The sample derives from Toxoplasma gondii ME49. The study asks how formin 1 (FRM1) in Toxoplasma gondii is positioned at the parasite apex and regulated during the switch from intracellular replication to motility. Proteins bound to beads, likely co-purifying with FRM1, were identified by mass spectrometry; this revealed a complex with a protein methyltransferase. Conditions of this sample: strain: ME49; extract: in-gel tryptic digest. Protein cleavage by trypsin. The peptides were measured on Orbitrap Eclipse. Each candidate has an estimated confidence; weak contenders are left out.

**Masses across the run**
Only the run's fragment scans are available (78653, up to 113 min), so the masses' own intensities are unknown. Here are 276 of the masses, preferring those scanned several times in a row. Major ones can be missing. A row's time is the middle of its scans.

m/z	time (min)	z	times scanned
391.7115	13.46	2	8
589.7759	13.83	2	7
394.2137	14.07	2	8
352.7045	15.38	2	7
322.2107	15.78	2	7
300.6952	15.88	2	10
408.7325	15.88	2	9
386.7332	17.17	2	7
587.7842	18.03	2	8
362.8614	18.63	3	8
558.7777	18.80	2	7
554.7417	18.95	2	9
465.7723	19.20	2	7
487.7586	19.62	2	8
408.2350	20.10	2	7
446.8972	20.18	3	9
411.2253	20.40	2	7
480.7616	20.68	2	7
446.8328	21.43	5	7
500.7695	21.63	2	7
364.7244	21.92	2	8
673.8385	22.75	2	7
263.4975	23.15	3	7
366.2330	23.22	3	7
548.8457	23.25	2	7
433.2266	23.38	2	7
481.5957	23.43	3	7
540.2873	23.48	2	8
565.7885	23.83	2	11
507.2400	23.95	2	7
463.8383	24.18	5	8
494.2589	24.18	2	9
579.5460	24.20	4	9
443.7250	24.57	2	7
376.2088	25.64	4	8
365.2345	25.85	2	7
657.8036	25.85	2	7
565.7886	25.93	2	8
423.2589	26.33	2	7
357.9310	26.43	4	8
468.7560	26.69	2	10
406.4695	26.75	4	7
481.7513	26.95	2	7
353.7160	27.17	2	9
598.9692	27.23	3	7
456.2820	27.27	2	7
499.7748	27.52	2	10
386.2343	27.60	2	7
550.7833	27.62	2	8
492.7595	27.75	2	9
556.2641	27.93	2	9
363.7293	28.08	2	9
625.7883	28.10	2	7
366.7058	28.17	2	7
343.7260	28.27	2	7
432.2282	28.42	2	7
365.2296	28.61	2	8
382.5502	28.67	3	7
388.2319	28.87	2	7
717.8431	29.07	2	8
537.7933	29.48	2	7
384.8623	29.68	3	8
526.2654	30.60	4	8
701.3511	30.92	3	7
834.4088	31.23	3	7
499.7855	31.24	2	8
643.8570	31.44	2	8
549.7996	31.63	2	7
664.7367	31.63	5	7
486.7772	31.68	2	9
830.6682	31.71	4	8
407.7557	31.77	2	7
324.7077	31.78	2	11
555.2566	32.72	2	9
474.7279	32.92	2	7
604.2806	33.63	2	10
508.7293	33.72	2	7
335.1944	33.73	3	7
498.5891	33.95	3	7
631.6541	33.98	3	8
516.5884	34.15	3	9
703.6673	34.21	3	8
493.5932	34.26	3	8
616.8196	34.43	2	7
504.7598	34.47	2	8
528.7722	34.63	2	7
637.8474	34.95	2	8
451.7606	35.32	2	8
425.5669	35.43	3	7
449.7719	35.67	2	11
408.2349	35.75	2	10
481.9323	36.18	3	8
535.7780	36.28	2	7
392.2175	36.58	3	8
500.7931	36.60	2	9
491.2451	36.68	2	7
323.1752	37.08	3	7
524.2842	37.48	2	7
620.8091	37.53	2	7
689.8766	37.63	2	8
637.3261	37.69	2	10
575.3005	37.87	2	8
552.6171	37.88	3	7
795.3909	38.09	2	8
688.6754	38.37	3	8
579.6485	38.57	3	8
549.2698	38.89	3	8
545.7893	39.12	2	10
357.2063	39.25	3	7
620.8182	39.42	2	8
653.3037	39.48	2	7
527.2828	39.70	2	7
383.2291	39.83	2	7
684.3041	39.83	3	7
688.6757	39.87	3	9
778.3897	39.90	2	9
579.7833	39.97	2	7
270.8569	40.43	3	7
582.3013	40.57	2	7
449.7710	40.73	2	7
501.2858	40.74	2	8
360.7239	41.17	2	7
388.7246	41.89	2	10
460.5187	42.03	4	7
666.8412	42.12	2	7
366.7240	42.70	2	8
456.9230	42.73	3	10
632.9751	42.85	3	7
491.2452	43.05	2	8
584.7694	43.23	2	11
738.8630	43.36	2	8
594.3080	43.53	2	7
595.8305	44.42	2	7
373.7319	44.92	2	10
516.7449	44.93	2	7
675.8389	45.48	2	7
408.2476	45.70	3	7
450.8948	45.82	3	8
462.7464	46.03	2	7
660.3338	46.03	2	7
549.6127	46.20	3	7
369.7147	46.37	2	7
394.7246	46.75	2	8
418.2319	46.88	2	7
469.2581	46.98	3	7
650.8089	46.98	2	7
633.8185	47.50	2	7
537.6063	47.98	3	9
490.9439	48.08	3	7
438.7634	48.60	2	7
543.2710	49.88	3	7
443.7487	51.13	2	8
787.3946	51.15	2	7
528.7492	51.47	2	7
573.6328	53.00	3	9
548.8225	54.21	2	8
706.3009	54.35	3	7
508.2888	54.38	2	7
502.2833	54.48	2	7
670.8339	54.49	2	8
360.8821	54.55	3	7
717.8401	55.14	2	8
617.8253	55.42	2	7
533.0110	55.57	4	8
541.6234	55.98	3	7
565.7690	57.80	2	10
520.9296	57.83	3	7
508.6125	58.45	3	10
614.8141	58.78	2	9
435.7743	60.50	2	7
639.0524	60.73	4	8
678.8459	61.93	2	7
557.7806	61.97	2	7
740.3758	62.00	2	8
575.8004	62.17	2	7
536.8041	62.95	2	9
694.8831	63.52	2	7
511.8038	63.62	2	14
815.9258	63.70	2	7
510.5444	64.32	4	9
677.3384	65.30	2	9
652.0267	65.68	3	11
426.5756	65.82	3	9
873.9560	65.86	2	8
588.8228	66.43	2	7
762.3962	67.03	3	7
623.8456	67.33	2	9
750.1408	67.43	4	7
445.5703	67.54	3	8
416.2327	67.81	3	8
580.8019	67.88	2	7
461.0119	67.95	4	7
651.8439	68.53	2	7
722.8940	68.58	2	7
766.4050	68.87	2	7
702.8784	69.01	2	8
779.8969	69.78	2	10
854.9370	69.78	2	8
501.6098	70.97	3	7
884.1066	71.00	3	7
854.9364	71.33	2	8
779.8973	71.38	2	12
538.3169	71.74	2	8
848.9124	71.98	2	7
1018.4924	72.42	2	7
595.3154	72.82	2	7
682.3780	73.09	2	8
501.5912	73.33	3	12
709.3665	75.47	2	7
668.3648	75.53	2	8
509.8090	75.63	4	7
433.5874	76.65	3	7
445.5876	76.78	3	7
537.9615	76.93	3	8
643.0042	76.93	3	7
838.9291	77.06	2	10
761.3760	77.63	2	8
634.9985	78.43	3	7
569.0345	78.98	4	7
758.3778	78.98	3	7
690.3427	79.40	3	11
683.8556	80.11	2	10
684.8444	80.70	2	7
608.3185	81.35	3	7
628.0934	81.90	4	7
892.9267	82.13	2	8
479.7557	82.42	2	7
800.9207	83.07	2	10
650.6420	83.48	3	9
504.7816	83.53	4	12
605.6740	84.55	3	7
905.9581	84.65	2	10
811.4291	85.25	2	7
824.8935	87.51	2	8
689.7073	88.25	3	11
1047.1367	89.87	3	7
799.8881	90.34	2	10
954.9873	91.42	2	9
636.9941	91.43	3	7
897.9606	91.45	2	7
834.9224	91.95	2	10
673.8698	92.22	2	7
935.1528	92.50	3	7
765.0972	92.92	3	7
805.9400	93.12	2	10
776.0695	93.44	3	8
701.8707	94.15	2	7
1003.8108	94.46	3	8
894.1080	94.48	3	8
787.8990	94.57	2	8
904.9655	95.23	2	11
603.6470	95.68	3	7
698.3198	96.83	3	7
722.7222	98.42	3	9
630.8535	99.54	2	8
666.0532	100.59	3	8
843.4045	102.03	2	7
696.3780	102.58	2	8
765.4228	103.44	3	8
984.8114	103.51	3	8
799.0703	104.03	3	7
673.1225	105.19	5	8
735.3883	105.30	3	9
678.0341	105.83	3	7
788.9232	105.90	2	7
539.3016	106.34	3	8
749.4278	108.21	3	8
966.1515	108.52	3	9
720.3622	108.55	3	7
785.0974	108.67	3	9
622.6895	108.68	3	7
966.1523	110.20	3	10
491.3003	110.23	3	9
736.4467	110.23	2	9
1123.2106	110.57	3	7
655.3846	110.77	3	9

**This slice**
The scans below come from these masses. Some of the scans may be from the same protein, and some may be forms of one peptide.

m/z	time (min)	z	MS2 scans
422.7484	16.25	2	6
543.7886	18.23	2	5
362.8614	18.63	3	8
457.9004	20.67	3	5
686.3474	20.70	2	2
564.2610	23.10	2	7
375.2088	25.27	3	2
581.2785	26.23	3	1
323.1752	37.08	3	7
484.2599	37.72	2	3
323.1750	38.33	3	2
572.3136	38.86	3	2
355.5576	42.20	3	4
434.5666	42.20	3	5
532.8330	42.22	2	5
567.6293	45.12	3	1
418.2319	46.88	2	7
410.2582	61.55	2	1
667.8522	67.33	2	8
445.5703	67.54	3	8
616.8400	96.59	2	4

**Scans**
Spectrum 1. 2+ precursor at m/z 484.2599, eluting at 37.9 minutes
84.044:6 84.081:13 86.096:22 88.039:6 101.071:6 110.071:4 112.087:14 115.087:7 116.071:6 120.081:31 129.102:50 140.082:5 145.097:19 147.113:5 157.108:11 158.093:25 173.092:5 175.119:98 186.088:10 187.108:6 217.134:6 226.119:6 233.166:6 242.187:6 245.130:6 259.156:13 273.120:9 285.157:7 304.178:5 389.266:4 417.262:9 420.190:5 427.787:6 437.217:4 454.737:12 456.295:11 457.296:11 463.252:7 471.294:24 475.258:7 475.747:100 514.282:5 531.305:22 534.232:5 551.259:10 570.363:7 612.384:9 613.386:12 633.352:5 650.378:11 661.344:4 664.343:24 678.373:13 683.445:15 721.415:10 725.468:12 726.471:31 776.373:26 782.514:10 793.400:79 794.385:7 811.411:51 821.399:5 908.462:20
Top hit: RFLNFDR, almost certain, 99%
Peak annotations:
84.044 6 none
84.081 13 none
86.096 22 Imm-L/I
88.039 6 Imm-D
101.071 6 none
110.071 4 none
112.087 14 Imm-R-NH3
115.087 7 none
116.071 6 none
120.081 31 Imm-F
129.102 50 none
140.082 5 none
145.097 19 none
147.113 5 none
157.108 11 y(1)-H2O
158.093 25 y(1)-NH3
173.092 5 none
175.119 98 y(1)
186.088 10 none
187.108 6 none
217.134 6 none
226.119 6 none
233.166 6 none
242.187 6 none
245.130 6 none
259.156 13 none
273.120 9 y(2)-NH3
285.157 7 none
304.178 5 b(2)
389.266 4 a(3)
417.262 9 b(3)
420.190 5 y(3)-NH3
427.787 6 none
437.217 4 y(3)
454.737 12 none
456.295 11 none
457.296 11 none
463.252 7 none
471.294 24 none
475.258 7 prec-H2O²⁺
475.747 100 prec-NH3²⁺
514.282 5 b(4)-NH3
531.305 22 b(4)
534.232 5 y(4)-NH3
551.259 10 y(4)
570.363 7 none
612.384 9 none
613.386 12 none
633.352 5 none
650.378 11 a(5)
661.344 4 b(5)-NH3
664.343 24 y(5)
678.373 13 b(5)
683.445 15 none
721.415 10 none
725.468 12 none
726.471 31 none
776.373 26 b(6)-NH3
782.514 10 none
793.400 79 b(6)
794.385 7 y(6)-NH3
811.411 51 y(6)
821.399 5 none
908.462 20 none

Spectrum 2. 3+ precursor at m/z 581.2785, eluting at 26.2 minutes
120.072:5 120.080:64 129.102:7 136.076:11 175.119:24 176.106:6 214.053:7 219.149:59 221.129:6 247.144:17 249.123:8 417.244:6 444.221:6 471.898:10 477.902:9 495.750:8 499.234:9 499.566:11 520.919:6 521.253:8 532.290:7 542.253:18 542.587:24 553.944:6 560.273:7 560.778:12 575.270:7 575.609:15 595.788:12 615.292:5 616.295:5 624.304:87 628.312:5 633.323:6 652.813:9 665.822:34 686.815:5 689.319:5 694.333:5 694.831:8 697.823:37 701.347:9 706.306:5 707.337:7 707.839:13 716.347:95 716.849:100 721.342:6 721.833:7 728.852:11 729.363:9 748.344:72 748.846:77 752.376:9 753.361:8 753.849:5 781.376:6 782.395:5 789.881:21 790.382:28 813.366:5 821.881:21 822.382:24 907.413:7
Top hit: VFTM[+15.9949]GAENSRSELER, almost certain, 99%
Peak annotations:
120.072 5 none
120.080 64 Imm-F
129.102 7 none
136.076 11 none
175.119 24 y(1)
176.106 6 none
214.053 7 none
219.149 59 a(2)
221.129 6 none
247.144 17 b(2)
249.123 8 none
417.244 6 y(3)
444.221 6 none
471.898 10 none
477.902 9 none
495.750 8 y(8)²⁺
499.234 9 y(13)³⁺
499.566 11 y(13)³⁺ 13C
520.919 6 none
521.253 8 none
532.290 7 none
542.253 18 none
542.587 24 none
553.944 6 none
560.273 7 y(9)²⁺
560.778 12 none
575.270 7 prec-H2O³⁺
575.609 15 prec-NH3³⁺
595.788 12 y(10)²⁺
615.292 5 y(11)-H2O²⁺
616.295 5 y(5)-NH3
624.304 87 y(11)²⁺
628.312 5 none
633.323 6 y(5)
652.813 9 none
665.822 34 y(12)-CH4SO²⁺
686.815 5 none
689.319 5 y(12)-NH3²⁺
694.333 5 none
694.831 8 none
697.823 37 y(12)²⁺
701.347 9 none
706.306 5 none
707.337 7 none
707.839 13 none
716.347 95 y(13)-CH4SO²⁺
716.849 100 y(13)-CH4SO²⁺ 13C
721.342 6 none
721.833 7 none
728.852 11 none
729.363 9 none
748.344 72 y(13)²⁺
748.846 77 y(13)²⁺ 13C
752.376 9 none
753.361 8 none
753.849 5 none
781.376 6 none
782.395 5 none
789.881 21 y(14)-CH4SO²⁺
790.382 28 y(14)-CH4SO²⁺ 13C
813.366 5 y(14)-NH3²⁺
821.881 21 y(14)²⁺
822.382 24 y(14)²⁺ 13C
907.413 7 none

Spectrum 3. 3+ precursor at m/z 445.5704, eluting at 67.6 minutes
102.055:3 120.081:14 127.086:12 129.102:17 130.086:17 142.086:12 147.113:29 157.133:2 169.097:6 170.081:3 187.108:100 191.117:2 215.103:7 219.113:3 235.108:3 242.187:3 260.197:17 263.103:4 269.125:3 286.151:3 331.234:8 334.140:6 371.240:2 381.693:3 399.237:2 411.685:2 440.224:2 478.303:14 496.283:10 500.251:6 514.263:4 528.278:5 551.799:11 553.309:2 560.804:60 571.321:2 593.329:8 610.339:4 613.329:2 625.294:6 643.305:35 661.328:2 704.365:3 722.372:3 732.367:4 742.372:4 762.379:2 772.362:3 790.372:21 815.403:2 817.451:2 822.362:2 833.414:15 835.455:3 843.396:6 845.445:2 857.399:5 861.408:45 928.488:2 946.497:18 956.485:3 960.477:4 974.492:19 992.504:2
Top hit: DVERLEDFALK, almost certain, 99%
Peak annotations:
102.055 3 Imm-E
120.081 14 Imm-F
127.086 12 none
129.102 17 y(1)-H2O
130.086 17 y(1)-NH3
142.086 12 none
147.113 29 y(1)
157.133 2 none
169.097 6 none
170.081 3 none
187.108 100 a(2)
191.117 2 internal FA-CO
215.103 7 b(2)
219.113 3 internal FA
235.108 3 internal DF-CO
242.187 3 y(2)-H2O
260.197 17 y(2)
263.103 4 internal DF
269.125 3 none
286.151 3 internal ER
331.234 8 y(3)
334.140 6 internal DFA
371.240 2 none
381.693 3 none
399.237 2 internal ERL
411.685 2 none
440.224 2 none
478.303 14 y(4)
496.283 10 y(8)²⁺
500.251 6 b(4)
514.263 4 internal RLED
528.278 5 internal ERLE
551.799 11 y(9)-H2O²⁺
553.309 2 none
560.804 60 y(9)²⁺
571.321 2 none
593.329 8 y(5)
610.339 4 y(10)²⁺
613.329 2 b(5)
625.294 6 none
643.305 35 none
661.328 2 none
704.365 3 y(6)-H2O
722.372 3 y(6)
732.367 4 none
742.372 4 b(6)
762.379 2 none
772.362 3 none
790.372 21 none
815.403 2 none
817.451 2 y(7)-H2O
822.362 2 none
833.414 15 none
835.455 3 y(7)
843.396 6 none
845.445 2 none
857.399 5 b(7)
861.408 45 none
928.488 2 none
946.497 18 none
956.485 3 none
960.477 4 none
974.492 19 none
992.504 2 none

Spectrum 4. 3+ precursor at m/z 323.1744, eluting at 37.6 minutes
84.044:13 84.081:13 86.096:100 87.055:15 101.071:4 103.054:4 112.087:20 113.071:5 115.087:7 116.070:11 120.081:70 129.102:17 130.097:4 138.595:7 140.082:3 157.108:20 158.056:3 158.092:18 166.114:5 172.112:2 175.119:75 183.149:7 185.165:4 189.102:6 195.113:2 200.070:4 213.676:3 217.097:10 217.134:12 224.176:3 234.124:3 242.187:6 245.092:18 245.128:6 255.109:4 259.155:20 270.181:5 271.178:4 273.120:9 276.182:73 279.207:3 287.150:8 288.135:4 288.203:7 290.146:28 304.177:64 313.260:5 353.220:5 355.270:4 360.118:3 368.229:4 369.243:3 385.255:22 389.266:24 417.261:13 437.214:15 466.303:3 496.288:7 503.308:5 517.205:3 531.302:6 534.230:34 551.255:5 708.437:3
Same neutral mass as scan 1, in a different charge state and at about the same time. Shared peaks include scan 1's b(2), b(3), b(4), y(1), y(3) and y(4).
Top hit: RFLNFDR, almost certain, 99%
Peak annotations:
84.044 13 none
84.081 13 none
86.096 100 Imm-L/I
87.055 15 Imm-N
101.071 4 none
103.054 4 none
112.087 20 Imm-R-NH3
113.071 5 none
115.087 7 none
116.070 11 none
120.081 70 Imm-F
129.102 17 none
130.097 4 none
138.595 7 none
140.082 3 none
157.108 20 y(1)-H2O
158.056 3 none
158.092 18 y(1)-NH3
166.114 5 none
172.112 2 none
175.119 75 y(1)
183.149 7 none
185.165 4 none
189.102 6 none
195.113 2 none
200.070 4 none
213.676 3 none
217.097 10 none
217.134 12 none
224.176 3 none
234.124 3 none
242.187 6 none
245.092 18 none
245.128 6 none
255.109 4 none
259.155 20 none
270.181 5 none
271.178 4 none
273.120 9 y(2)-NH3
276.182 73 a(2)
279.207 3 none
287.150 8 b(2)-NH3
288.135 4 none
288.203 7 none
290.146 28 y(2)
304.177 64 b(2)
313.260 5 none
353.220 5 none
355.270 4 none
360.118 3 none
368.229 4 none
369.243 3 none
385.255 22 none
389.266 24 a(3)
417.261 13 b(3)
437.214 15 y(3)
466.303 3 none
496.288 7 none
503.308 5 a(4)
517.205 3 none
531.302 6 b(4)
534.230 34 y(4)-NH3
551.255 5 y(4)
708.437 3 none

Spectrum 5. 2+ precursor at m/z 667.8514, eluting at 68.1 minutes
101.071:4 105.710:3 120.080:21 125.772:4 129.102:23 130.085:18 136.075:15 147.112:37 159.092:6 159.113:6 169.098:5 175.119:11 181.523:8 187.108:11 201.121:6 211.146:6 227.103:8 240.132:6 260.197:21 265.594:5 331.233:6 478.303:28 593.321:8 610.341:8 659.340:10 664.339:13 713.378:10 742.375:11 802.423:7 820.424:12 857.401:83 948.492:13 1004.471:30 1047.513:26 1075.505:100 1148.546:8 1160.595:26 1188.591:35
Same neutral mass as scan 3, in a different charge state and at about the same time. Recurring here: that scan's b(6), b(7), y(1), y(2), y(3), y(4) and y(10)²⁺.
Top hit: DVERLEDFALK, almost certain, 99%
Peak annotations:
101.071 4 none
105.710 3 none
120.080 21 Imm-F
125.772 4 none
129.102 23 y(1)-H2O
130.085 18 y(1)-NH3
136.075 15 none
147.112 37 y(1)
159.092 6 none
159.113 6 none
169.098 5 none
175.119 11 none
181.523 8 none
187.108 11 a(2)
201.121 6 none
211.146 6 none
227.103 8 none
240.132 6 none
260.197 21 y(2)
265.594 5 none
331.233 6 y(3)
478.303 28 y(4)
593.321 8 none
610.341 8 y(10)²⁺
659.340 10 prec-NH3²⁺
664.339 13 none
713.378 10 none
742.375 11 b(6)
802.423 7 none
820.424 12 none
857.401 83 b(7)
948.492 13 none
1004.471 30 b(8)
1047.513 26 a(9)
1075.505 100 b(9)
1148.546 8 none
1160.595 26 a(10)
1188.591 35 b(10)

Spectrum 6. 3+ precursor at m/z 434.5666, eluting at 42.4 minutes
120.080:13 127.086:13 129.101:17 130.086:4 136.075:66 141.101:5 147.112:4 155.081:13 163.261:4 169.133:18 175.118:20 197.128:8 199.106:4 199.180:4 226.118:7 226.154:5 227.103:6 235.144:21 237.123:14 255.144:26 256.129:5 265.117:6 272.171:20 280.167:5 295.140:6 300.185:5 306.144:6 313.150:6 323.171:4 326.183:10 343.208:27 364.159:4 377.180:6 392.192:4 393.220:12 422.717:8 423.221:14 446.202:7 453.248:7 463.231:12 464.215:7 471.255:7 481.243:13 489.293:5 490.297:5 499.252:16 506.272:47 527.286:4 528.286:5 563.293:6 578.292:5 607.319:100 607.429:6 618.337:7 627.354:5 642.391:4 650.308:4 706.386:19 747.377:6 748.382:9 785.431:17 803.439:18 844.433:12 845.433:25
Top hit: GPASSVPVTYAPR, almost certain, 99%
Peak annotations:
120.080 13 none
127.086 13 a(2)
129.101 17 none
130.086 4 none
136.075 66 Imm-Y
141.101 5 none
147.112 4 none
155.081 13 b(2)
163.261 4 none
169.133 18 internal VP-CO
175.118 20 y(1)
197.128 8 internal VP
199.106 4 none
199.180 4 none
226.118 7 b(3)
226.154 5 none
227.103 6 none
235.144 21 none
237.123 14 internal TY-CO
255.144 26 y(2)-NH3
256.129 5 internal PAS
265.117 6 internal TY
272.171 20 y(2)
280.167 5 none
295.140 6 b(4)-H2O
300.185 5 none
306.144 6 none
313.150 6 b(4)
323.171 4 none
326.183 10 y(3)-NH3
343.208 27 y(3)
364.159 4 none
377.180 6 none
392.192 4 none
393.220 12 y(7)-H2O²⁺
422.717 8 none
423.221 14 none
446.202 7 none
453.248 7 none
463.231 12 none
464.215 7 none
471.255 7 a(6)
481.243 13 b(6)-H2O
489.293 5 none
490.297 5 none
499.252 16 b(6)
506.272 47 y(4)
527.286 4 none
528.286 5 none
563.293 6 none
578.292 5 b(7)-H2O
607.319 100 y(5)
607.429 6 none
618.337 7 none
627.354 5 none
642.391 4 none
650.308 4 none
706.386 19 y(6)
747.377 6 none
748.382 9 none
785.431 17 y(7)-H2O
803.439 18 y(7)
844.433 12 none
845.433 25 none
Probable co-eluting peptide: YVPKDSVVPEEWKR, charge 4, m/z 433.73; its peaks: y(3) = 489.293, y(4) = 618.337, y(5) = 747.377, y(6) = 844.433

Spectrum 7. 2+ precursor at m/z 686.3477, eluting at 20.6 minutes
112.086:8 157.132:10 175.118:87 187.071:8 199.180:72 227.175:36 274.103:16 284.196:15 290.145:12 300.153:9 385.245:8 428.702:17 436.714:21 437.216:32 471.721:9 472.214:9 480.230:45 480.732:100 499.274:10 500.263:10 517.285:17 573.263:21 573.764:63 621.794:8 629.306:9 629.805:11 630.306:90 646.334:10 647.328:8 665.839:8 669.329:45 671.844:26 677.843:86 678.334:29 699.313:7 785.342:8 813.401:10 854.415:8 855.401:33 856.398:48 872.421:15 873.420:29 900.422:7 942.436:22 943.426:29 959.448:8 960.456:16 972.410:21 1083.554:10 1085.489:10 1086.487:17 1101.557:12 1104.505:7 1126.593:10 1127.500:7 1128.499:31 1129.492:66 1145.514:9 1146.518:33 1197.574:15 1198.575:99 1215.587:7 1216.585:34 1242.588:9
Top hit: LLGESPEEARDR, almost certain, 99%
Peak annotations:
112.086 8 Imm-R-NH3
157.132 10 none
175.118 87 y(1)
187.071 8 none
199.180 72 a(2)
227.175 36 b(2)
274.103 16 internal GES
284.196 15 b(3)
290.145 12 y(2)
300.153 9 internal LGE
385.245 8 none
428.702 17 none
436.714 21 y(7)²⁺
437.216 32 none
471.721 9 y(8)-NH3²⁺
472.214 9 internal EARD
480.230 45 y(8)²⁺
480.732 100 none
499.274 10 y(4)-H2O
500.263 10 none
517.285 17 y(4)
573.263 21 y(10)²⁺
573.764 63 none
621.794 8 none
629.306 9 y(5)-NH3
629.805 11 y(11)²⁺
630.306 90 none
646.334 10 y(5)
647.328 8 none
665.839 8 none
669.329 45 none
671.844 26 none
677.843 86 none
678.334 29 none
699.313 7 none
785.342 8 none
813.401 10 none
854.415 8 y(7)-H2O
855.401 33 b(8)
856.398 48 none
872.421 15 y(7)
873.420 29 none
900.422 7 none
942.436 22 y(8)-NH3
943.426 29 none
959.448 8 y(8)
960.456 16 none
972.410 21 none
1083.554 10 none
1085.489 10 none
1086.487 17 none
1101.557 12 none
1104.505 7 none
1126.593 10 none
1127.500 7 y(10)-H2O
1128.499 31 y(10)-NH3
1129.492 66 none
1145.514 9 y(10)
1146.518 33 none
1197.574 15 b(11)
1198.575 99 none
1215.587 7 none
1216.585 34 none
1242.588 9 none

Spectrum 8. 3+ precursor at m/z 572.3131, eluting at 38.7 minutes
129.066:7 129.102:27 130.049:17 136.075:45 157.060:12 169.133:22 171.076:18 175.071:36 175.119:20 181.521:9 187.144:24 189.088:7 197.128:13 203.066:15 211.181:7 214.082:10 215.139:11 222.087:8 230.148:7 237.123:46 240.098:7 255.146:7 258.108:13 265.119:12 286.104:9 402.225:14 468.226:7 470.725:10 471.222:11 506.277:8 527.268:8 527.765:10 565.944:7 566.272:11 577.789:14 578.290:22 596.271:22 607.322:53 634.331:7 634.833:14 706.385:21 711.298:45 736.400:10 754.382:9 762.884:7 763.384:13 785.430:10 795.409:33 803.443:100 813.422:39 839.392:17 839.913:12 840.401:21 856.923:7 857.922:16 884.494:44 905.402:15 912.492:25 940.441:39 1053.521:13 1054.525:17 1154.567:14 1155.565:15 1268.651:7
Compared with scan 6, the neutral mass is about 413.24 Da heavier. The peaks in common include scan 6's y(1), y(4), y(5), y(6) and y(7). Moved by the same mass: scan 6's b(6) to 912.492 (b(10) here).
Top hit: VGTRGPASSVPVTYAPR, highly likely, 90%
Peak annotations:
129.066 7 none
129.102 27 a(2)
130.049 17 none
136.075 45 Imm-Y
157.060 12 none
169.133 22 none
171.076 18 none
175.071 36 none
175.119 20 y(1)
181.521 9 none
187.144 24 none
189.088 7 none
197.128 13 none
203.066 15 none
211.181 7 none
214.082 10 none
215.139 11 none
222.087 8 none
230.148 7 a(3)
237.123 46 none
240.098 7 none
255.146 7 y(2)-NH3
258.108 13 none
265.119 12 none
286.104 9 none
402.225 14 y(7)²⁺
468.226 7 none
470.725 10 none
471.222 11 none
506.277 8 y(4)
527.268 8 none
527.765 10 none
565.944 7 none
566.272 11 none
577.789 14 none
578.290 22 none
596.271 22 none
607.322 53 y(5)
634.331 7 none
634.833 14 none
706.385 21 y(6)
711.298 45 none
736.400 10 none
754.382 9 none
762.884 7 none
763.384 13 none
785.430 10 y(7)-H2O
795.409 33 b(9)-H2O
803.443 100 y(7)
813.422 39 b(9)
839.392 17 none
839.913 12 none
840.401 21 none
856.923 7 none
857.922 16 none
884.494 44 y(8)-H2O
905.402 15 none
912.492 25 b(10)
940.441 39 none
1053.521 13 none
1054.525 17 none
1154.567 14 none
1155.565 15 none
1268.651 7 none

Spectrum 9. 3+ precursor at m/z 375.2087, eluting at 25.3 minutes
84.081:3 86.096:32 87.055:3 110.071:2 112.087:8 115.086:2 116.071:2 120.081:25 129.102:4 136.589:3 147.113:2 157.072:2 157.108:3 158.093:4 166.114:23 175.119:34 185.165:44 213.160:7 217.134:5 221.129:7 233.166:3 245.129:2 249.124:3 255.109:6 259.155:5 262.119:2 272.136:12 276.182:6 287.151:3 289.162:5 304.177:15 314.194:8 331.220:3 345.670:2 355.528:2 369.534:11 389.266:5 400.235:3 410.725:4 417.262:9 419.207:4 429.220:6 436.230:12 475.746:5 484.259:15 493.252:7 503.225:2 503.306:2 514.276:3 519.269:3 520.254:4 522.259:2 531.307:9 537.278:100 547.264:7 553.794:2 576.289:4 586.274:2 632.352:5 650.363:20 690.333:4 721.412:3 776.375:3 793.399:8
Against scan 1, this peptide measures about 156.10 Da heavier. Shared peaks include scan 1's b(2), b(3), b(4), b(6) and y(1).
Top hit: RFLNFDRR, almost certain, 99%
Peak annotations:
84.081 3 none
86.096 32 Imm-L/I
87.055 3 Imm-N
110.071 2 none
112.087 8 Imm-R-NH3
115.086 2 none
116.071 2 none
120.081 25 Imm-F
129.102 4 none
136.589 3 none
147.113 2 none
157.072 2 none
157.108 3 y(1)-H2O
158.093 4 y(1)-NH3
166.114 23 y(2)²⁺
175.119 34 y(1)
185.165 44 none
213.160 7 none
217.134 5 none
221.129 7 none
233.166 3 none
245.129 2 none
249.124 3 none
255.109 6 none
259.155 5 none
262.119 2 internal NF
272.136 12 internal DR
276.182 6 a(2)
287.151 3 b(2)-NH3
289.162 5 none
304.177 15 b(2)
314.194 8 y(2)-NH3
331.220 3 y(2)
345.670 2 y(5)-NH3²⁺
355.528 2 none
369.534 11 prec-NH3³⁺
389.266 5 a(3)
400.235 3 b(3)-NH3
410.725 4 y(6)²⁺
417.262 9 b(3)
419.207 4 internal FDR
429.220 6 y(3)-NH3
436.230 12 none
475.746 5 y(7)-NH3²⁺
484.259 15 y(7)²⁺
493.252 7 none
503.225 2 none
503.306 2 a(4)
514.276 3 b(4)-NH3
519.269 3 none
520.254 4 none
522.259 2 none
531.307 9 b(4)
537.278 100 none
547.264 7 none
553.794 2 none
576.289 4 y(4)-NH3
586.274 2 none
632.352 5 none
650.363 20 none
690.333 4 y(5)-NH3
721.412 3 none
776.375 3 b(6)-NH3
793.399 8 b(6)

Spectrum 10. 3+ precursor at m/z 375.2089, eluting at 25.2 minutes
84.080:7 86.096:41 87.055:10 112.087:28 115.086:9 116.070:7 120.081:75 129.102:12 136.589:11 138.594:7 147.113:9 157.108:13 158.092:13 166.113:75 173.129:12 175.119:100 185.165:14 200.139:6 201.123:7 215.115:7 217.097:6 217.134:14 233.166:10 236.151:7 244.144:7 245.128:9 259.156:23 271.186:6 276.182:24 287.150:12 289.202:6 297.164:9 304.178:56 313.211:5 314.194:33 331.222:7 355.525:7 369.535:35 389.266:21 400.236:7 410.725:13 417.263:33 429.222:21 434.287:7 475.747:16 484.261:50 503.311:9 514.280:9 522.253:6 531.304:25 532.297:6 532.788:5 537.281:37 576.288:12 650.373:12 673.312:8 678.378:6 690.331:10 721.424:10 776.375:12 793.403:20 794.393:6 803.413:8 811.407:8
Same precursor as scan 9 and at about the same time. Shared peaks include scan 9's b(3), b(4), b(6), y(1), y(2), y(2)²⁺, y(6)²⁺ and y(7)²⁺.
Top hit: RFLNFDRR, almost certain, 99%
Peak annotations:
84.080 7 none
86.096 41 Imm-L/I
87.055 10 Imm-N
112.087 28 Imm-R-NH3
115.086 9 none
116.070 7 none
120.081 75 Imm-F
129.102 12 none
136.589 11 none
138.594 7 none
147.113 9 none
157.108 13 y(1)-H2O
158.092 13 y(1)-NH3
166.113 75 y(2)²⁺
173.129 12 none
175.119 100 y(1)
185.165 14 none
200.139 6 none
201.123 7 none
215.115 7 y(3)-NH3²⁺
217.097 6 none
217.134 14 none
233.166 10 none
236.151 7 none
244.144 7 none
245.128 9 none
259.156 23 none
271.186 6 none
276.182 24 a(2)
287.150 12 b(2)-NH3
289.202 6 none
297.164 9 y(4)²⁺
304.178 56 b(2)
313.211 5 y(2)-H2O
314.194 33 y(2)-NH3
331.222 7 y(2)
355.525 7 none
369.535 35 prec-NH3³⁺
389.266 21 a(3)
400.236 7 b(3)-NH3
410.725 13 y(6)²⁺
417.263 33 b(3)
429.222 21 y(3)-NH3
434.287 7 none
475.747 16 y(7)-NH3²⁺
484.261 50 y(7)²⁺
503.311 9 a(4)
514.280 9 b(4)-NH3
522.253 6 none
531.304 25 b(4)
532.297 6 none
532.788 5 none
537.281 37 none
576.288 12 y(4)-NH3
650.373 12 none
673.312 8 none
678.378 6 b(5)
690.331 10 y(5)-NH3
721.424 10 none
776.375 12 b(6)-NH3
793.403 20 b(6)
794.393 6 none
803.413 8 y(6)-NH3
811.407 8 none

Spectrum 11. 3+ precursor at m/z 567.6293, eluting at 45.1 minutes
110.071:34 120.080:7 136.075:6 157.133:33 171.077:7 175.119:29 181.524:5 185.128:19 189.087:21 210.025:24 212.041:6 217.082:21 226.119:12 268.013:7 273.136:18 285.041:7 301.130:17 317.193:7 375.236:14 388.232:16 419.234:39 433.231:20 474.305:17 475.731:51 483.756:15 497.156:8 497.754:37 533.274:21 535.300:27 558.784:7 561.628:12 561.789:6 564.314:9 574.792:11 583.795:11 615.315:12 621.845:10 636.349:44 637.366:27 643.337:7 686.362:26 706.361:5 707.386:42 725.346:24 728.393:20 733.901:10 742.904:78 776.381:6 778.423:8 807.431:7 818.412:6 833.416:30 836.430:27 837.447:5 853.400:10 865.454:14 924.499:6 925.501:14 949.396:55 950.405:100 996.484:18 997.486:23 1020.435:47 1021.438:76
Top hit: SELERLHEATFAAAR, almost certain, 99%
Peak annotations:
110.071 34 Imm-H
120.080 7 Imm-F
136.075 6 none
157.133 33 none
171.077 7 none
175.119 29 y(1)
181.524 5 none
185.128 19 none
189.087 21 a(2)
210.025 24 none
212.041 6 none
217.082 21 b(2)
226.119 12 none
268.013 7 none
273.136 18 none
285.041 7 none
301.130 17 none
317.193 7 y(3)
375.236 14 none
388.232 16 y(4)
419.234 39 none
433.231 20 b(7)²⁺
474.305 17 none
475.731 51 none
483.756 15 none
497.156 8 none
497.754 37 b(8)²⁺
533.274 21 b(9)²⁺
535.300 27 y(5)
558.784 7 none
561.628 12 prec-H2O³⁺
561.789 6 none
564.314 9 none
574.792 11 b(10)-H2O²⁺
583.795 11 b(10)²⁺
615.315 12 b(5)
621.845 10 y(11)²⁺
636.349 44 y(6)
637.366 27 none
643.337 7 none
686.362 26 y(12)²⁺
706.361 5 none
707.386 42 y(7)
725.346 24 none
728.393 20 b(6)
733.901 10 y(13)-H2O²⁺
742.904 78 y(13)²⁺
776.381 6 none
778.423 8 none
807.431 7 y(14)²⁺
818.412 6 y(8)-H2O
833.416 30 none
836.430 27 y(8)
837.447 5 none
853.400 10 none
865.454 14 b(7)
924.499 6 none
925.501 14 none
949.396 55 none
950.405 100 none
996.484 18 none
997.486 23 none
1020.435 47 none
1021.438 76 none

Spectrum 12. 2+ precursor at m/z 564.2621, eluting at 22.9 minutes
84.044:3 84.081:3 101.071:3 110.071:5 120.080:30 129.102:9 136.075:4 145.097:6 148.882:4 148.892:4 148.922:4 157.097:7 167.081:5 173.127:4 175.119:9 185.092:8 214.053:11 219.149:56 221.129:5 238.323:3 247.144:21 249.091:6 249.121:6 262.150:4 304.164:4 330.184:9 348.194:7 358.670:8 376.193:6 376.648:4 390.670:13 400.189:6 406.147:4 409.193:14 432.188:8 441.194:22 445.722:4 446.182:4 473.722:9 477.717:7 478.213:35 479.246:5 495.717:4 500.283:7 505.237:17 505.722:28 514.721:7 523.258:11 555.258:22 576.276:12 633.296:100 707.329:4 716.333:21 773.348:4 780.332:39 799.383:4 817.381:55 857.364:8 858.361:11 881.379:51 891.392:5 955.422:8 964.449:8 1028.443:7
Compared with scan 2, the neutral mass is about 614.30 Da lighter. Recurring here: that scan's b(2) and y(1). Moved by the same mass, divided by the ion's charge: scan 2's y(12)²⁺ to 390.670 (y(7)²⁺ here), y(13)²⁺ to 441.194 (y(8)²⁺ here), y(14)²⁺ to 514.721 (y(9)²⁺ here).
Top hit: VFTM[+15.9949]GAENSR, almost certain, 99%
Peak annotations:
84.044 3 Imm-E-H2O
84.081 3 none
101.071 3 none
110.071 5 none
120.080 30 Imm-F
129.102 9 none
136.075 4 none
145.097 6 none
148.882 4 none
148.892 4 none
148.922 4 none
157.097 7 none
167.081 5 none
173.127 4 none
175.119 9 y(1)
185.092 8 none
214.053 11 none
219.149 56 a(2)
221.129 5 internal FT-CO
238.323 3 none
247.144 21 b(2)
249.091 6 internal TM[+15.9949]
249.121 6 internal FT
262.150 4 y(2)
304.164 4 none
330.184 9 b(3)-H2O
348.194 7 b(3)
358.670 8 y(7)-CH4SO²⁺
376.193 6 y(3)
376.648 4 none
390.670 13 y(7)²⁺
400.189 6 none
406.147 4 none
409.193 14 y(8)-CH4SO²⁺
432.188 8 y(8)-H2O²⁺
441.194 22 y(8)²⁺
445.722 4 none
446.182 4 none
473.722 9 none
477.717 7 none
478.213 35 none
479.246 5 none
495.717 4 none
500.283 7 none
505.237 17 y(4)
505.722 28 y(9)-H2O²⁺
514.721 7 y(9)²⁺
523.258 11 none
555.258 22 prec-H2O²⁺
576.276 12 y(5)
633.296 100 y(6)
707.329 4 none
716.333 21 y(7)-CH4SO
773.348 4 none
780.332 39 y(7)
799.383 4 none
817.381 55 y(8)-CH4SO
857.364 8 none
858.361 11 none
881.379 51 y(8)
891.392 5 none
955.422 8 none
964.449 8 y(9)-CH4SO
1028.443 7 y(9)

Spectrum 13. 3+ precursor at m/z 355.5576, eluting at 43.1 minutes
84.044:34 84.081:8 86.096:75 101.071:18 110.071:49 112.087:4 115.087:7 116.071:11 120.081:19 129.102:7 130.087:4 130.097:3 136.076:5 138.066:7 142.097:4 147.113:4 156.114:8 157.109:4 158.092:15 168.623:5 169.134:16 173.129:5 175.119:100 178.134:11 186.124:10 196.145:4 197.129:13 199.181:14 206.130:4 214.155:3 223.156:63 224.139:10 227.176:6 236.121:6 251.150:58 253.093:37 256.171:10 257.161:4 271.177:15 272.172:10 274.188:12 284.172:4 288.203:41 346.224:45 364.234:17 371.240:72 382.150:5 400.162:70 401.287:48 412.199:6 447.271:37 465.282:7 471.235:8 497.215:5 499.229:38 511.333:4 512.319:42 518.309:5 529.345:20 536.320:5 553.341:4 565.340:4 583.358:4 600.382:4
Top hit: HLLTAQLIR, about even, 50%; or HILTAQLIR, about even, 50%
Mass alone cannot separate the I and L versions.
Peak annotations under the best match:
84.044 34 Imm-Q-NH3
84.081 8 none
86.096 75 Imm-L/I
101.071 18 Imm-Q
110.071 49 Imm-H
112.087 4 Imm-R-NH3
115.087 7 none
116.071 11 none
120.081 19 none
129.102 7 none
130.087 4 none
130.097 3 none
136.076 5 none
138.066 7 none
142.097 4 none
147.113 4 none
156.114 8 none
157.109 4 y(1)-H2O
158.092 15 y(1)-NH3
168.623 5 none
169.134 16 none
173.129 5 none
175.119 100 y(1)
178.134 11 none
186.124 10 none
196.145 4 none
197.129 13 none
199.181 14 internal LL-CO
206.130 4 none
214.155 3 none
223.156 63 a(2)
224.139 10 b(4)-H2O²⁺
227.176 6 internal LL
236.121 6 none
251.150 58 b(2)
253.093 37 none
256.171 10 none
257.161 4 none
271.177 15 y(2)-NH3
272.172 10 none
274.188 12 none
284.172 4 none
288.203 41 y(2)
346.224 45 b(3)-H2O
364.234 17 b(3)
371.240 72 none
382.150 5 none
400.162 70 none
401.287 48 y(3)
412.199 6 none
447.271 37 b(4)-H2O
465.282 7 b(4)
471.235 8 none
497.215 5 none
499.229 38 none
511.333 4 y(4)-H2O
512.319 42 y(4)-NH3
518.309 5 b(5)-H2O
529.345 20 y(4)
536.320 5 b(5)
553.341 4 none
565.340 4 none
583.358 4 y(5)-NH3
600.382 4 y(5)

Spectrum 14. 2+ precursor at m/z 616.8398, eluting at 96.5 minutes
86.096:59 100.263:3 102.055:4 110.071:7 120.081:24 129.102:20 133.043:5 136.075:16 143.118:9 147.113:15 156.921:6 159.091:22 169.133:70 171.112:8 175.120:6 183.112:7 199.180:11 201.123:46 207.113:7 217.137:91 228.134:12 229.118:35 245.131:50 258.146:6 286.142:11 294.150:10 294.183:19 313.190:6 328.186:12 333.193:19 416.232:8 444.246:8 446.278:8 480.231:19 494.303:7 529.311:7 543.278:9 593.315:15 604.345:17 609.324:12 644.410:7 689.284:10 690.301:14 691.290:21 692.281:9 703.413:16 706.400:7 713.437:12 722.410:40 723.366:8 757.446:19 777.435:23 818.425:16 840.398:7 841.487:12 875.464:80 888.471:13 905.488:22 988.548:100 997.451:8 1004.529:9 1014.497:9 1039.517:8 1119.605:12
Top hit: LMLGDVSALWK, almost certain, 99%
Peak annotations:
86.096 59 Imm-L/I
100.263 3 none
102.055 4 none
110.071 7 none
120.081 24 none
129.102 20 y(1)-H2O
133.043 5 none
136.075 16 none
143.118 9 internal LG-CO
147.113 15 y(1)
156.921 6 none
159.091 22 Imm-W
169.133 70 none
171.112 8 internal LG
175.120 6 none
183.112 7 none
199.180 11 none
201.123 46 none
207.113 7 none
217.137 91 a(2)
228.134 12 none
229.118 35 none
245.131 50 b(2)
258.146 6 internal VSA
286.142 11 internal LGD
294.150 10 none
294.183 19 none
313.190 6 none
328.186 12 none
333.193 19 y(2)
416.232 8 none
444.246 8 none
446.278 8 y(3)
480.231 19 none
494.303 7 none
529.311 7 none
543.278 9 none
593.315 15 none
604.345 17 y(5)
609.324 12 none
644.410 7 none
689.284 10 none
690.301 14 none
691.290 21 none
692.281 9 none
703.413 16 y(6)
706.400 7 none
713.437 12 none
722.410 40 none
723.366 8 none
757.446 19 none
777.435 23 none
818.425 16 none
840.398 7 none
841.487 12 none
875.464 80 y(8)
888.471 13 none
905.488 22 none
988.548 100 y(9)
997.451 8 none
1004.529 9 none
1014.497 9 none
1039.517 8 none
1119.605 12 y(10)
Probable co-eluting peptide: DLVQALLWM[+15.9949]K, charge 2, m/z 616.84; its peaks: b(2) = 229.118, y(2) = 294.150, b(3) = 328.186, y(3) = 480.231, y(4) = 593.315, y(5) = 706.400, y(6) = 777.435, y(7) = 905.488

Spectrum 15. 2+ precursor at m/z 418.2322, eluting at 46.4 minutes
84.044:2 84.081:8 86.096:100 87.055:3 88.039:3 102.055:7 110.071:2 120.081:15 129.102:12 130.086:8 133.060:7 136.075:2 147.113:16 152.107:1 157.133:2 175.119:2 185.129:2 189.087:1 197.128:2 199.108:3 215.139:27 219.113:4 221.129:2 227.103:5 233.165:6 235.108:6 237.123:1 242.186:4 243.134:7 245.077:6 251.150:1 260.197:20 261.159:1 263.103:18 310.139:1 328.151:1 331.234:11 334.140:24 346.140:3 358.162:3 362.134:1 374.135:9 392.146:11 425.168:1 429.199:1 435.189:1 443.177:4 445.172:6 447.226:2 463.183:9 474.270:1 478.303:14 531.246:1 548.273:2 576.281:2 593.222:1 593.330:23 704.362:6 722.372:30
Against scan 5, the neutral mass is about 499.24 Da lighter. The peaks in common include scan 5's y(1), y(2), y(3) and y(4). Moved by the same mass: that scan's b(6) to 243.134 (b(2) here), b(7) to 358.162 (b(3) here).
Top hit: LEDFALK, almost certain, 99%
Peak annotations:
84.044 2 Imm-E-H2O
84.081 8 Imm-K-NH3
86.096 100 Imm-L/I
87.055 3 none
88.039 3 Imm-D
102.055 7 Imm-E
110.071 2 none
120.081 15 Imm-F
129.102 12 y(1)-H2O
130.086 8 y(1)-NH3
133.060 7 none
136.075 2 none
147.113 16 y(1)
152.107 1 none
157.133 2 internal AL-CO
175.119 2 none
185.129 2 internal AL
189.087 1 none
197.128 2 none
199.108 3 none
215.139 27 a(2)
219.113 4 internal FA
221.129 2 none
227.103 5 none
233.165 6 none
235.108 6 internal DF-CO
237.123 1 none
242.186 4 y(2)-H2O
243.134 7 b(2)
245.077 6 internal ED
251.150 1 none
260.197 20 y(2)
261.159 1 none
263.103 18 internal DF
310.139 1 none
328.151 1 none
331.234 11 y(3)
334.140 24 internal DFA
346.140 3 none
358.162 3 b(3)
362.134 1 none
374.135 9 internal EDF-H2O
392.146 11 internal EDF
425.168 1 none
429.199 1 none
435.189 1 none
443.177 4 none
445.172 6 none
447.226 2 internal DFAL
463.183 9 internal EDFA
474.270 1 none
478.303 14 y(4)
531.246 1 none
548.273 2 none
576.281 2 none
593.222 1 none
593.330 23 y(5)
704.362 6 y(6)-H2O
722.372 30 y(6)

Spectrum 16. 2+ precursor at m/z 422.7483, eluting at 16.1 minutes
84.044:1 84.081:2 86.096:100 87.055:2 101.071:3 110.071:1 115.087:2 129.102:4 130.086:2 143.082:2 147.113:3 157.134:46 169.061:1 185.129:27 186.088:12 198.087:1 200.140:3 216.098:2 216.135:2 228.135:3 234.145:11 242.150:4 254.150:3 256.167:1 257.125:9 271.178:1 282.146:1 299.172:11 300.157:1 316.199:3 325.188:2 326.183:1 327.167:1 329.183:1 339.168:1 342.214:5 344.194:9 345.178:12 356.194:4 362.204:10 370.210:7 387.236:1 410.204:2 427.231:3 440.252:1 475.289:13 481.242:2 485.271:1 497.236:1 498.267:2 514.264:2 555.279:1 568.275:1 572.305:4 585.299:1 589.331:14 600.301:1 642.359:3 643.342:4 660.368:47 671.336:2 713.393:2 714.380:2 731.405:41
Top hit: LAANLQSK, almost certain, 99%
Peak annotations:
84.044 1 Imm-Q-NH3
84.081 2 Imm-K-NH3
86.096 100 Imm-L/I
87.055 2 Imm-N
101.071 3 Imm-Q
110.071 1 none
115.087 2 internal AA-CO
129.102 4 y(1)-H2O
130.086 2 y(1)-NH3
143.082 2 internal AA
147.113 3 y(1)
157.134 46 a(2)
169.061 1 none
185.129 27 b(2)
186.088 12 internal AN
198.087 1 internal QS-H2O
200.140 3 internal NL-CO
216.098 2 internal QS
216.135 2 y(2)-H2O
228.135 3 internal NL
234.145 11 y(2)
242.150 4 internal LQ
254.150 3 none
256.167 1 b(3)
257.125 9 internal AAN
271.178 1 none
282.146 1 none
299.172 11 internal ANL
300.157 1 none
316.199 3 none
325.188 2 none
326.183 1 none
327.167 1 none
329.183 1 internal LQS
339.168 1 none
342.214 5 a(4)
344.194 9 y(3)-H2O
345.178 12 y(3)-NH3
356.194 4 internal NLQ
362.204 10 y(3)
370.210 7 b(4)
387.236 1 none
410.204 2 none
427.231 3 internal ANLQ
440.252 1 none
475.289 13 y(4)
481.242 2 none
485.271 1 none
497.236 1 none
498.267 2 none
514.264 2 none
555.279 1 none
568.275 1 none
572.305 4 y(5)-NH3
585.299 1 none
589.331 14 y(5)
600.301 1 none
642.359 3 y(6)-H2O
643.342 4 y(6)-NH3
660.368 47 y(6)
671.336 2 none
713.393 2 y(7)-H2O
714.380 2 y(7)-NH3
731.405 41 y(7)

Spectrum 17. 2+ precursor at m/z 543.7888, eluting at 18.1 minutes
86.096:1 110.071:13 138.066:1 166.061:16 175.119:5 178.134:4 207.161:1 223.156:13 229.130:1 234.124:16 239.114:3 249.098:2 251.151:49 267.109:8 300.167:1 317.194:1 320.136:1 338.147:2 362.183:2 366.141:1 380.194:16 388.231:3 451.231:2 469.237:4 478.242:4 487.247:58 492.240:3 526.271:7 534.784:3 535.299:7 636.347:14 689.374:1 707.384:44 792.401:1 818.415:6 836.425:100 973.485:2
Relative to scan 11, the neutral mass is about 614.30 Da lighter. Recurring here: scan 11's y(1), y(3), y(4), y(5), y(6), y(7) and y(8). Shifted by that mass: scan 11's b(7) to 251.151 (b(2) here).
Top hit: LHEATFAAAR, almost certain, 99%
Peak annotations:
86.096 1 Imm-L/I
110.071 13 Imm-H
138.066 1 none
166.061 16 none
175.119 5 y(1)
178.134 4 none
207.161 1 none
223.156 13 a(2)
229.130 1 y(2)-NH3
234.124 16 none
239.114 3 internal HE-CO
249.098 2 internal HE-H2O
251.151 49 b(2)
267.109 8 internal HE
300.167 1 y(3)-NH3
317.194 1 y(3)
320.136 1 internal HEA-H2O
338.147 2 internal HEA
362.183 2 b(3)-H2O
366.141 1 none
380.194 16 b(3)
388.231 3 y(4)
451.231 2 b(4)
469.237 4 none
478.242 4 y(9)-H2O²⁺
487.247 58 y(9)²⁺
492.240 3 none
526.271 7 none
534.784 3 prec-H2O²⁺
535.299 7 y(5)
636.347 14 y(6)
689.374 1 y(7)-H2O
707.384 44 y(7)
792.401 1 none
818.415 6 y(8)-H2O
836.425 100 y(8)
973.485 2 y(9)

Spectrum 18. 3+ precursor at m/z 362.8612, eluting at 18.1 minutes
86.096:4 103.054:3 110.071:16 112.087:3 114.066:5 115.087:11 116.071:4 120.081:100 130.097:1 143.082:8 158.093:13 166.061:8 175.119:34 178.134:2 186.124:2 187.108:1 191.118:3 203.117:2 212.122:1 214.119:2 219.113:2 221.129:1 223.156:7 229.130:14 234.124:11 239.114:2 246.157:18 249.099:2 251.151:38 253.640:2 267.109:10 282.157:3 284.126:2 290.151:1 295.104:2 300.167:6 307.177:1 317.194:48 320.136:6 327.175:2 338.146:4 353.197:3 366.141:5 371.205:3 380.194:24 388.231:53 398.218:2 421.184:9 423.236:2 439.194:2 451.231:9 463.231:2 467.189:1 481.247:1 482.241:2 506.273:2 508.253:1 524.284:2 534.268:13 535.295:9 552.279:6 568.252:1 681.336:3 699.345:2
Same neutral mass as scan 17, in a different charge state and at about the same time. Shared peaks include scan 17's b(2), b(3), b(4), y(1), y(3), y(4) and y(5).
Top hit: LHEATFAAAR, almost certain, 99%
Peak annotations:
86.096 4 Imm-L/I
103.054 3 none
110.071 16 Imm-H
112.087 3 Imm-R-NH3
114.066 5 none
115.087 11 internal AA-CO
116.071 4 none
120.081 100 Imm-F
130.097 1 none
143.082 8 internal AA
158.093 13 y(1)-NH3
166.061 8 none
175.119 34 y(1)
178.134 2 none
186.124 2 none
187.108 1 none
191.118 3 internal FA-CO
203.117 2 none
212.122 1 none
214.119 2 internal AAA
219.113 2 internal FA
221.129 1 none
223.156 7 a(2)
229.130 14 y(2)-NH3
234.124 11 none
239.114 2 internal HE-CO
246.157 18 y(2)
249.099 2 internal HE-H2O
251.151 38 b(2)
253.640 2 none
267.109 10 internal HE
282.157 3 none
284.126 2 none
290.151 1 internal FAA
295.104 2 none
300.167 6 y(3)-NH3
307.177 1 none
317.194 48 y(3)
320.136 6 internal HEA-H2O
327.175 2 none
338.146 4 internal HEA
353.197 3 none
366.141 5 none
371.205 3 y(4)-NH3
380.194 24 b(3)
388.231 53 y(4)
398.218 2 none
421.184 9 none
423.236 2 a(4)
439.194 2 internal HEAT
451.231 9 b(4)
463.231 2 none
467.189 1 none
481.247 1 none
482.241 2 none
506.273 2 none
508.253 1 none
524.284 2 a(5)
534.268 13 b(5)-H2O
535.295 9 y(5)
552.279 6 b(5)
568.252 1 none
681.336 3 b(6)-H2O
699.345 2 b(6)

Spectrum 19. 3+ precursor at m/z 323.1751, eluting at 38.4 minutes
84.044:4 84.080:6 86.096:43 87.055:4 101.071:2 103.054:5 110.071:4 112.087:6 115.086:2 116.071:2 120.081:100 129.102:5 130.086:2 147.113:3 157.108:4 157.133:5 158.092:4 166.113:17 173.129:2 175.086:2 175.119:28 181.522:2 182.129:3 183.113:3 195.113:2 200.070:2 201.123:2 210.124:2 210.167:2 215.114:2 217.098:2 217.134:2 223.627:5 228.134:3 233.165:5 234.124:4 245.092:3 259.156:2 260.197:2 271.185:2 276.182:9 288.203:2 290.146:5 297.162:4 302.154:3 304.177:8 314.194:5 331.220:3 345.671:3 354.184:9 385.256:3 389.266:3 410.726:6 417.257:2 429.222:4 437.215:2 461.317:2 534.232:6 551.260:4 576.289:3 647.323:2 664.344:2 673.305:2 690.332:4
Same neutral mass and time as scan 1, whose b(2), b(3), y(3), y(4) and y(5) are here too. So it is probably the same peptide, although on its own this scan gives no match.
Top hit: unassigned

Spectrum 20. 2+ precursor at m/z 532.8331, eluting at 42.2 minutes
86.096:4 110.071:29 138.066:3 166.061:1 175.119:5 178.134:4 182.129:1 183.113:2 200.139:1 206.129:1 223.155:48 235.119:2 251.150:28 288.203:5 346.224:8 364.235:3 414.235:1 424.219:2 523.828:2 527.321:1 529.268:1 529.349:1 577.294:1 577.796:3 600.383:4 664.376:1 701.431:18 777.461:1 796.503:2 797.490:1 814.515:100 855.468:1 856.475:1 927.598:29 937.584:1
Top hit: HLLTAQLIR, about even, 50%; or HILTAQLIR, about even, 50%
Mass alone cannot separate the I and L versions.
Peak annotations under the best match:
86.096 4 Imm-L/I
110.071 29 Imm-H
138.066 3 none
166.061 1 none
175.119 5 y(1)
178.134 4 none
182.129 1 none
183.113 2 none
200.139 1 none
206.129 1 none
223.155 48 a(2)
235.119 2 none
251.150 28 b(2)
288.203 5 y(2)
346.224 8 b(3)-H2O
364.235 3 b(3)
414.235 1 internal LTAQ
424.219 2 none
523.828 2 prec-H2O²⁺
527.321 1 none
529.268 1 none
529.349 1 y(4)
577.294 1 none
577.796 3 none
600.383 4 y(5)
664.376 1 b(6)
701.431 18 y(6)
777.461 1 b(7)
796.503 2 y(7)-H2O
797.490 1 y(7)-NH3
814.515 100 y(7)
855.468 1 none
856.475 1 none
927.598 29 y(8)
937.584 1 none

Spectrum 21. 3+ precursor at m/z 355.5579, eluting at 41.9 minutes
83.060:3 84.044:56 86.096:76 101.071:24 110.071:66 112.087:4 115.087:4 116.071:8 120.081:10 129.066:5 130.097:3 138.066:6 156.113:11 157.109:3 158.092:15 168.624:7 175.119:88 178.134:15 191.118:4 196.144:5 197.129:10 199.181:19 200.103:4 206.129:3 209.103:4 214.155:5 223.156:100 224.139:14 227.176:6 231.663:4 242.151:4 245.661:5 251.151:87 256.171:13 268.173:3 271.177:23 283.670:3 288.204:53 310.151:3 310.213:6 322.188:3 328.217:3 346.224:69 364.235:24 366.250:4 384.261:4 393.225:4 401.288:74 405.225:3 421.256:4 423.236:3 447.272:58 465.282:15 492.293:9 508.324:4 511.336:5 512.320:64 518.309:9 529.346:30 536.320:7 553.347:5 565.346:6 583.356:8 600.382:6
Top hit: HLLTAQLIR, about even, 50%; or HILTAQLIR, about even, 50%
Mass alone cannot separate the I and L versions.
Peak annotations under the best match:
83.060 3 none
84.044 56 Imm-Q-NH3
86.096 76 Imm-L/I
101.071 24 Imm-Q
110.071 66 Imm-H
112.087 4 Imm-R-NH3
115.087 4 none
116.071 8 none
120.081 10 none
129.066 5 none
130.097 3 none
138.066 6 none
156.113 11 none
157.109 3 y(1)-H2O
158.092 15 y(1)-NH3
168.624 7 none
175.119 88 y(1)
178.134 15 none
191.118 4 none
196.144 5 none
197.129 10 none
199.181 19 internal LL-CO
200.103 4 internal AQ
206.129 3 none
209.103 4 none
214.155 5 internal QL-CO
223.156 100 a(2)
224.139 14 b(4)-H2O²⁺
227.176 6 internal LL
231.663 4 none
242.151 4 internal QL
245.661 5 none
251.151 87 b(2)
256.171 13 none
268.173 3 none
271.177 23 y(2)-NH3
283.670 3 none
288.204 53 y(2)
310.151 3 none
310.213 6 none
322.188 3 none
328.217 3 none
346.224 69 b(3)-H2O
364.235 24 b(3)
366.250 4 none
384.261 4 y(3)-NH3
393.225 4 none
401.288 74 y(3)
405.225 3 none
421.256 4 none
423.236 3 none
447.272 58 b(4)-H2O
465.282 15 b(4)
492.293 9 none
508.324 4 a(5)
511.336 5 y(4)-H2O
512.320 64 y(4)-NH3
518.309 9 b(5)-H2O
529.346 30 y(4)
536.320 7 b(5)
553.347 5 none
565.346 6 none
583.356 8 y(5)-NH3
600.382 6 y(5)

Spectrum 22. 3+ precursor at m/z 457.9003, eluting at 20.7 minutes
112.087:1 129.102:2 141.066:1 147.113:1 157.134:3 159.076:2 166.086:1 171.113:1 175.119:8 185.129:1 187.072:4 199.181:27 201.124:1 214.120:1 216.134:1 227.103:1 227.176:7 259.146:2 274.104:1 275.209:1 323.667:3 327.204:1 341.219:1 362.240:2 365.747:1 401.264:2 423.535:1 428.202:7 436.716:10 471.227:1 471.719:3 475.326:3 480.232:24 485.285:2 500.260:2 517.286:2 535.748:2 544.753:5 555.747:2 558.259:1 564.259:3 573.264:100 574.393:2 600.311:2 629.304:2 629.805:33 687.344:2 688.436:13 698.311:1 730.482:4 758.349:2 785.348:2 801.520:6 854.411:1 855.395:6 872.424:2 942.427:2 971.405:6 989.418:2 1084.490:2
Same neutral mass as scan 7, at another charge and at about the same time. Shared peaks include scan 7's b(2), y(1), y(4), y(7), y(7)²⁺, y(8)²⁺, y(10)²⁺ and y(11)²⁺.
Top hit: LLGESPEEARDR, almost certain, 99%
Peak annotations:
112.087 1 Imm-R-NH3
129.102 2 none
141.066 1 none
147.113 1 none
157.134 3 none
159.076 2 internal GE-CO
166.086 1 none
171.113 1 internal LG
175.119 8 y(1)
185.129 1 none
187.072 4 internal GE
199.181 27 a(2)
201.124 1 none
214.120 1 none
216.134 1 none
227.103 1 internal PE
227.176 7 b(2)
259.146 2 y(4)²⁺
274.104 1 internal GES
275.209 1 none
323.667 3 y(5)²⁺
327.204 1 none
341.219 1 none
362.240 2 none
365.747 1 none
401.264 2 none
423.535 1 none
428.202 7 y(7)-NH3²⁺
436.716 10 y(7)²⁺
471.227 1 y(8)-H2O²⁺
471.719 3 y(8)-NH3²⁺
475.326 3 none
480.232 24 y(8)²⁺
485.285 2 none
500.260 2 y(4)-NH3
517.286 2 y(4)
535.748 2 y(9)-H2O²⁺
544.753 5 y(9)²⁺
555.747 2 none
558.259 1 none
564.259 3 y(10)-H2O²⁺
573.264 100 y(10)²⁺
574.393 2 none
600.311 2 none
629.304 2 y(5)-NH3
629.805 33 y(11)²⁺
687.344 2 none
688.436 13 none
698.311 1 internal PEEARD
730.482 4 none
758.349 2 y(6)-NH3
785.348 2 none
801.520 6 none
854.411 1 y(7)-H2O
855.395 6 none
872.424 2 y(7)
942.427 2 y(8)-NH3
971.405 6 none
989.418 2 none
1084.490 2 none

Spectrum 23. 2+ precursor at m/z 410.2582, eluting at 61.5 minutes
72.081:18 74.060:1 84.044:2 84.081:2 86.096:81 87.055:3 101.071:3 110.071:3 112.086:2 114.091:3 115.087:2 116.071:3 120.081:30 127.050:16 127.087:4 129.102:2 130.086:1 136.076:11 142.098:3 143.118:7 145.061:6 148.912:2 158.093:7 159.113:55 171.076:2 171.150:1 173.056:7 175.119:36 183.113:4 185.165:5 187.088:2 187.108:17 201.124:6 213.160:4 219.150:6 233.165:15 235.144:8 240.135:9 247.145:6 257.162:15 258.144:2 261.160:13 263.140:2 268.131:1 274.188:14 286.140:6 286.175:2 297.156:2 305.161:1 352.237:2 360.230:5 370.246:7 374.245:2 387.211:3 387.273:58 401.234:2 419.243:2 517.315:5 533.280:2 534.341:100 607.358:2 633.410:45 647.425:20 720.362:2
Top hit: SVVFLVR, almost certain, 99%
Peak annotations:
72.081 18 Imm-V
74.060 1 none
84.044 2 none
84.081 2 none
86.096 81 Imm-L/I
87.055 3 none
101.071 3 none
110.071 3 none
112.086 2 Imm-R-NH3
114.091 3 none
115.087 2 none
116.071 3 none
120.081 30 Imm-F
127.050 16 none
127.087 4 none
129.102 2 none
130.086 1 none
136.076 11 none
142.098 3 none
143.118 7 none
145.061 6 none
148.912 2 none
158.093 7 y(1)-NH3
159.113 55 a(2)
171.076 2 none
171.150 1 none
173.056 7 none
175.119 36 y(1)
183.113 4 none
185.165 5 internal LV-CO
187.088 2 none
187.108 17 b(2)
201.124 6 none
213.160 4 internal LV
219.150 6 internal VF-CO
233.165 15 internal FL-CO
235.144 8 none
240.135 9 none
247.145 6 internal VF
257.162 15 y(2)-NH3
258.144 2 none
261.160 13 internal FL
263.140 2 none
268.131 1 none
274.188 14 y(2)
286.140 6 none
286.175 2 b(3)
297.156 2 none
305.161 1 none
352.237 2 none
360.230 5 internal VFL
370.246 7 y(3)-NH3
374.245 2 none
387.211 3 none
387.273 58 y(3)
401.234 2 none
419.243 2 none
517.315 5 y(4)-NH3
533.280 2 none
534.341 100 y(4)
607.358 2 none
633.410 45 y(5)
647.425 20 none
720.362 2 none

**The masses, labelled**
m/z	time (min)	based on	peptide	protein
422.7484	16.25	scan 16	LAANLQSK	ROP5
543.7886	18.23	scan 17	LHEATFAAAR	ROP5
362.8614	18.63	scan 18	LHEATFAAAR	ROP5
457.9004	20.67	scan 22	LLGESPEEARDR	ROP5
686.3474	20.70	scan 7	LLGESPEEARDR	ROP5
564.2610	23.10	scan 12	VFTM[+15.9949]GAENSR	ROP5
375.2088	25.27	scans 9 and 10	RFLNFDRR	ROP5
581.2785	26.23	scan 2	VFTM[+15.9949]GAENSRSELER	ROP5
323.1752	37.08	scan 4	RFLNFDR	ROP5
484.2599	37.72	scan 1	RFLNFDR	ROP5
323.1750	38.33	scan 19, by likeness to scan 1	RFLNFDR	ROP5
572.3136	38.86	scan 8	VGTRGPASSVPVTYAPR	ROP5
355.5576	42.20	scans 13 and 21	HLLTAQLIR (I or L uncertain)	ROP5
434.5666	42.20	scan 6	GPASSVPVTYAPR	ROP5
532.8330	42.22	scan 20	HLLTAQLIR (I or L uncertain)	ROP5
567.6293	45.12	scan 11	SELERLHEATFAAAR	ROP5
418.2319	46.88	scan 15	LEDFALK	ROP5
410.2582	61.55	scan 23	SVVFLVR	ROP5
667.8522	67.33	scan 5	DVERLEDFALK	ROP5
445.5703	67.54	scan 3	DVERLEDFALK	ROP5
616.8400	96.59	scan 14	LMLGDVSALWK	ROP5

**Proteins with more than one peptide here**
- Scans 1, 2, 3, 4, 5, 6, 7, 8, 9, 10, 11, 12, 13, 14, 15, 16, 17, 18, 20, 21, 22 and 23: 15 peptides of Polymorphic pseudokinase ROP5 (ROP5, F2YGR7). These scans cover residues 246-300, 367-383, 403-430 and 505-512 of its 549 residues.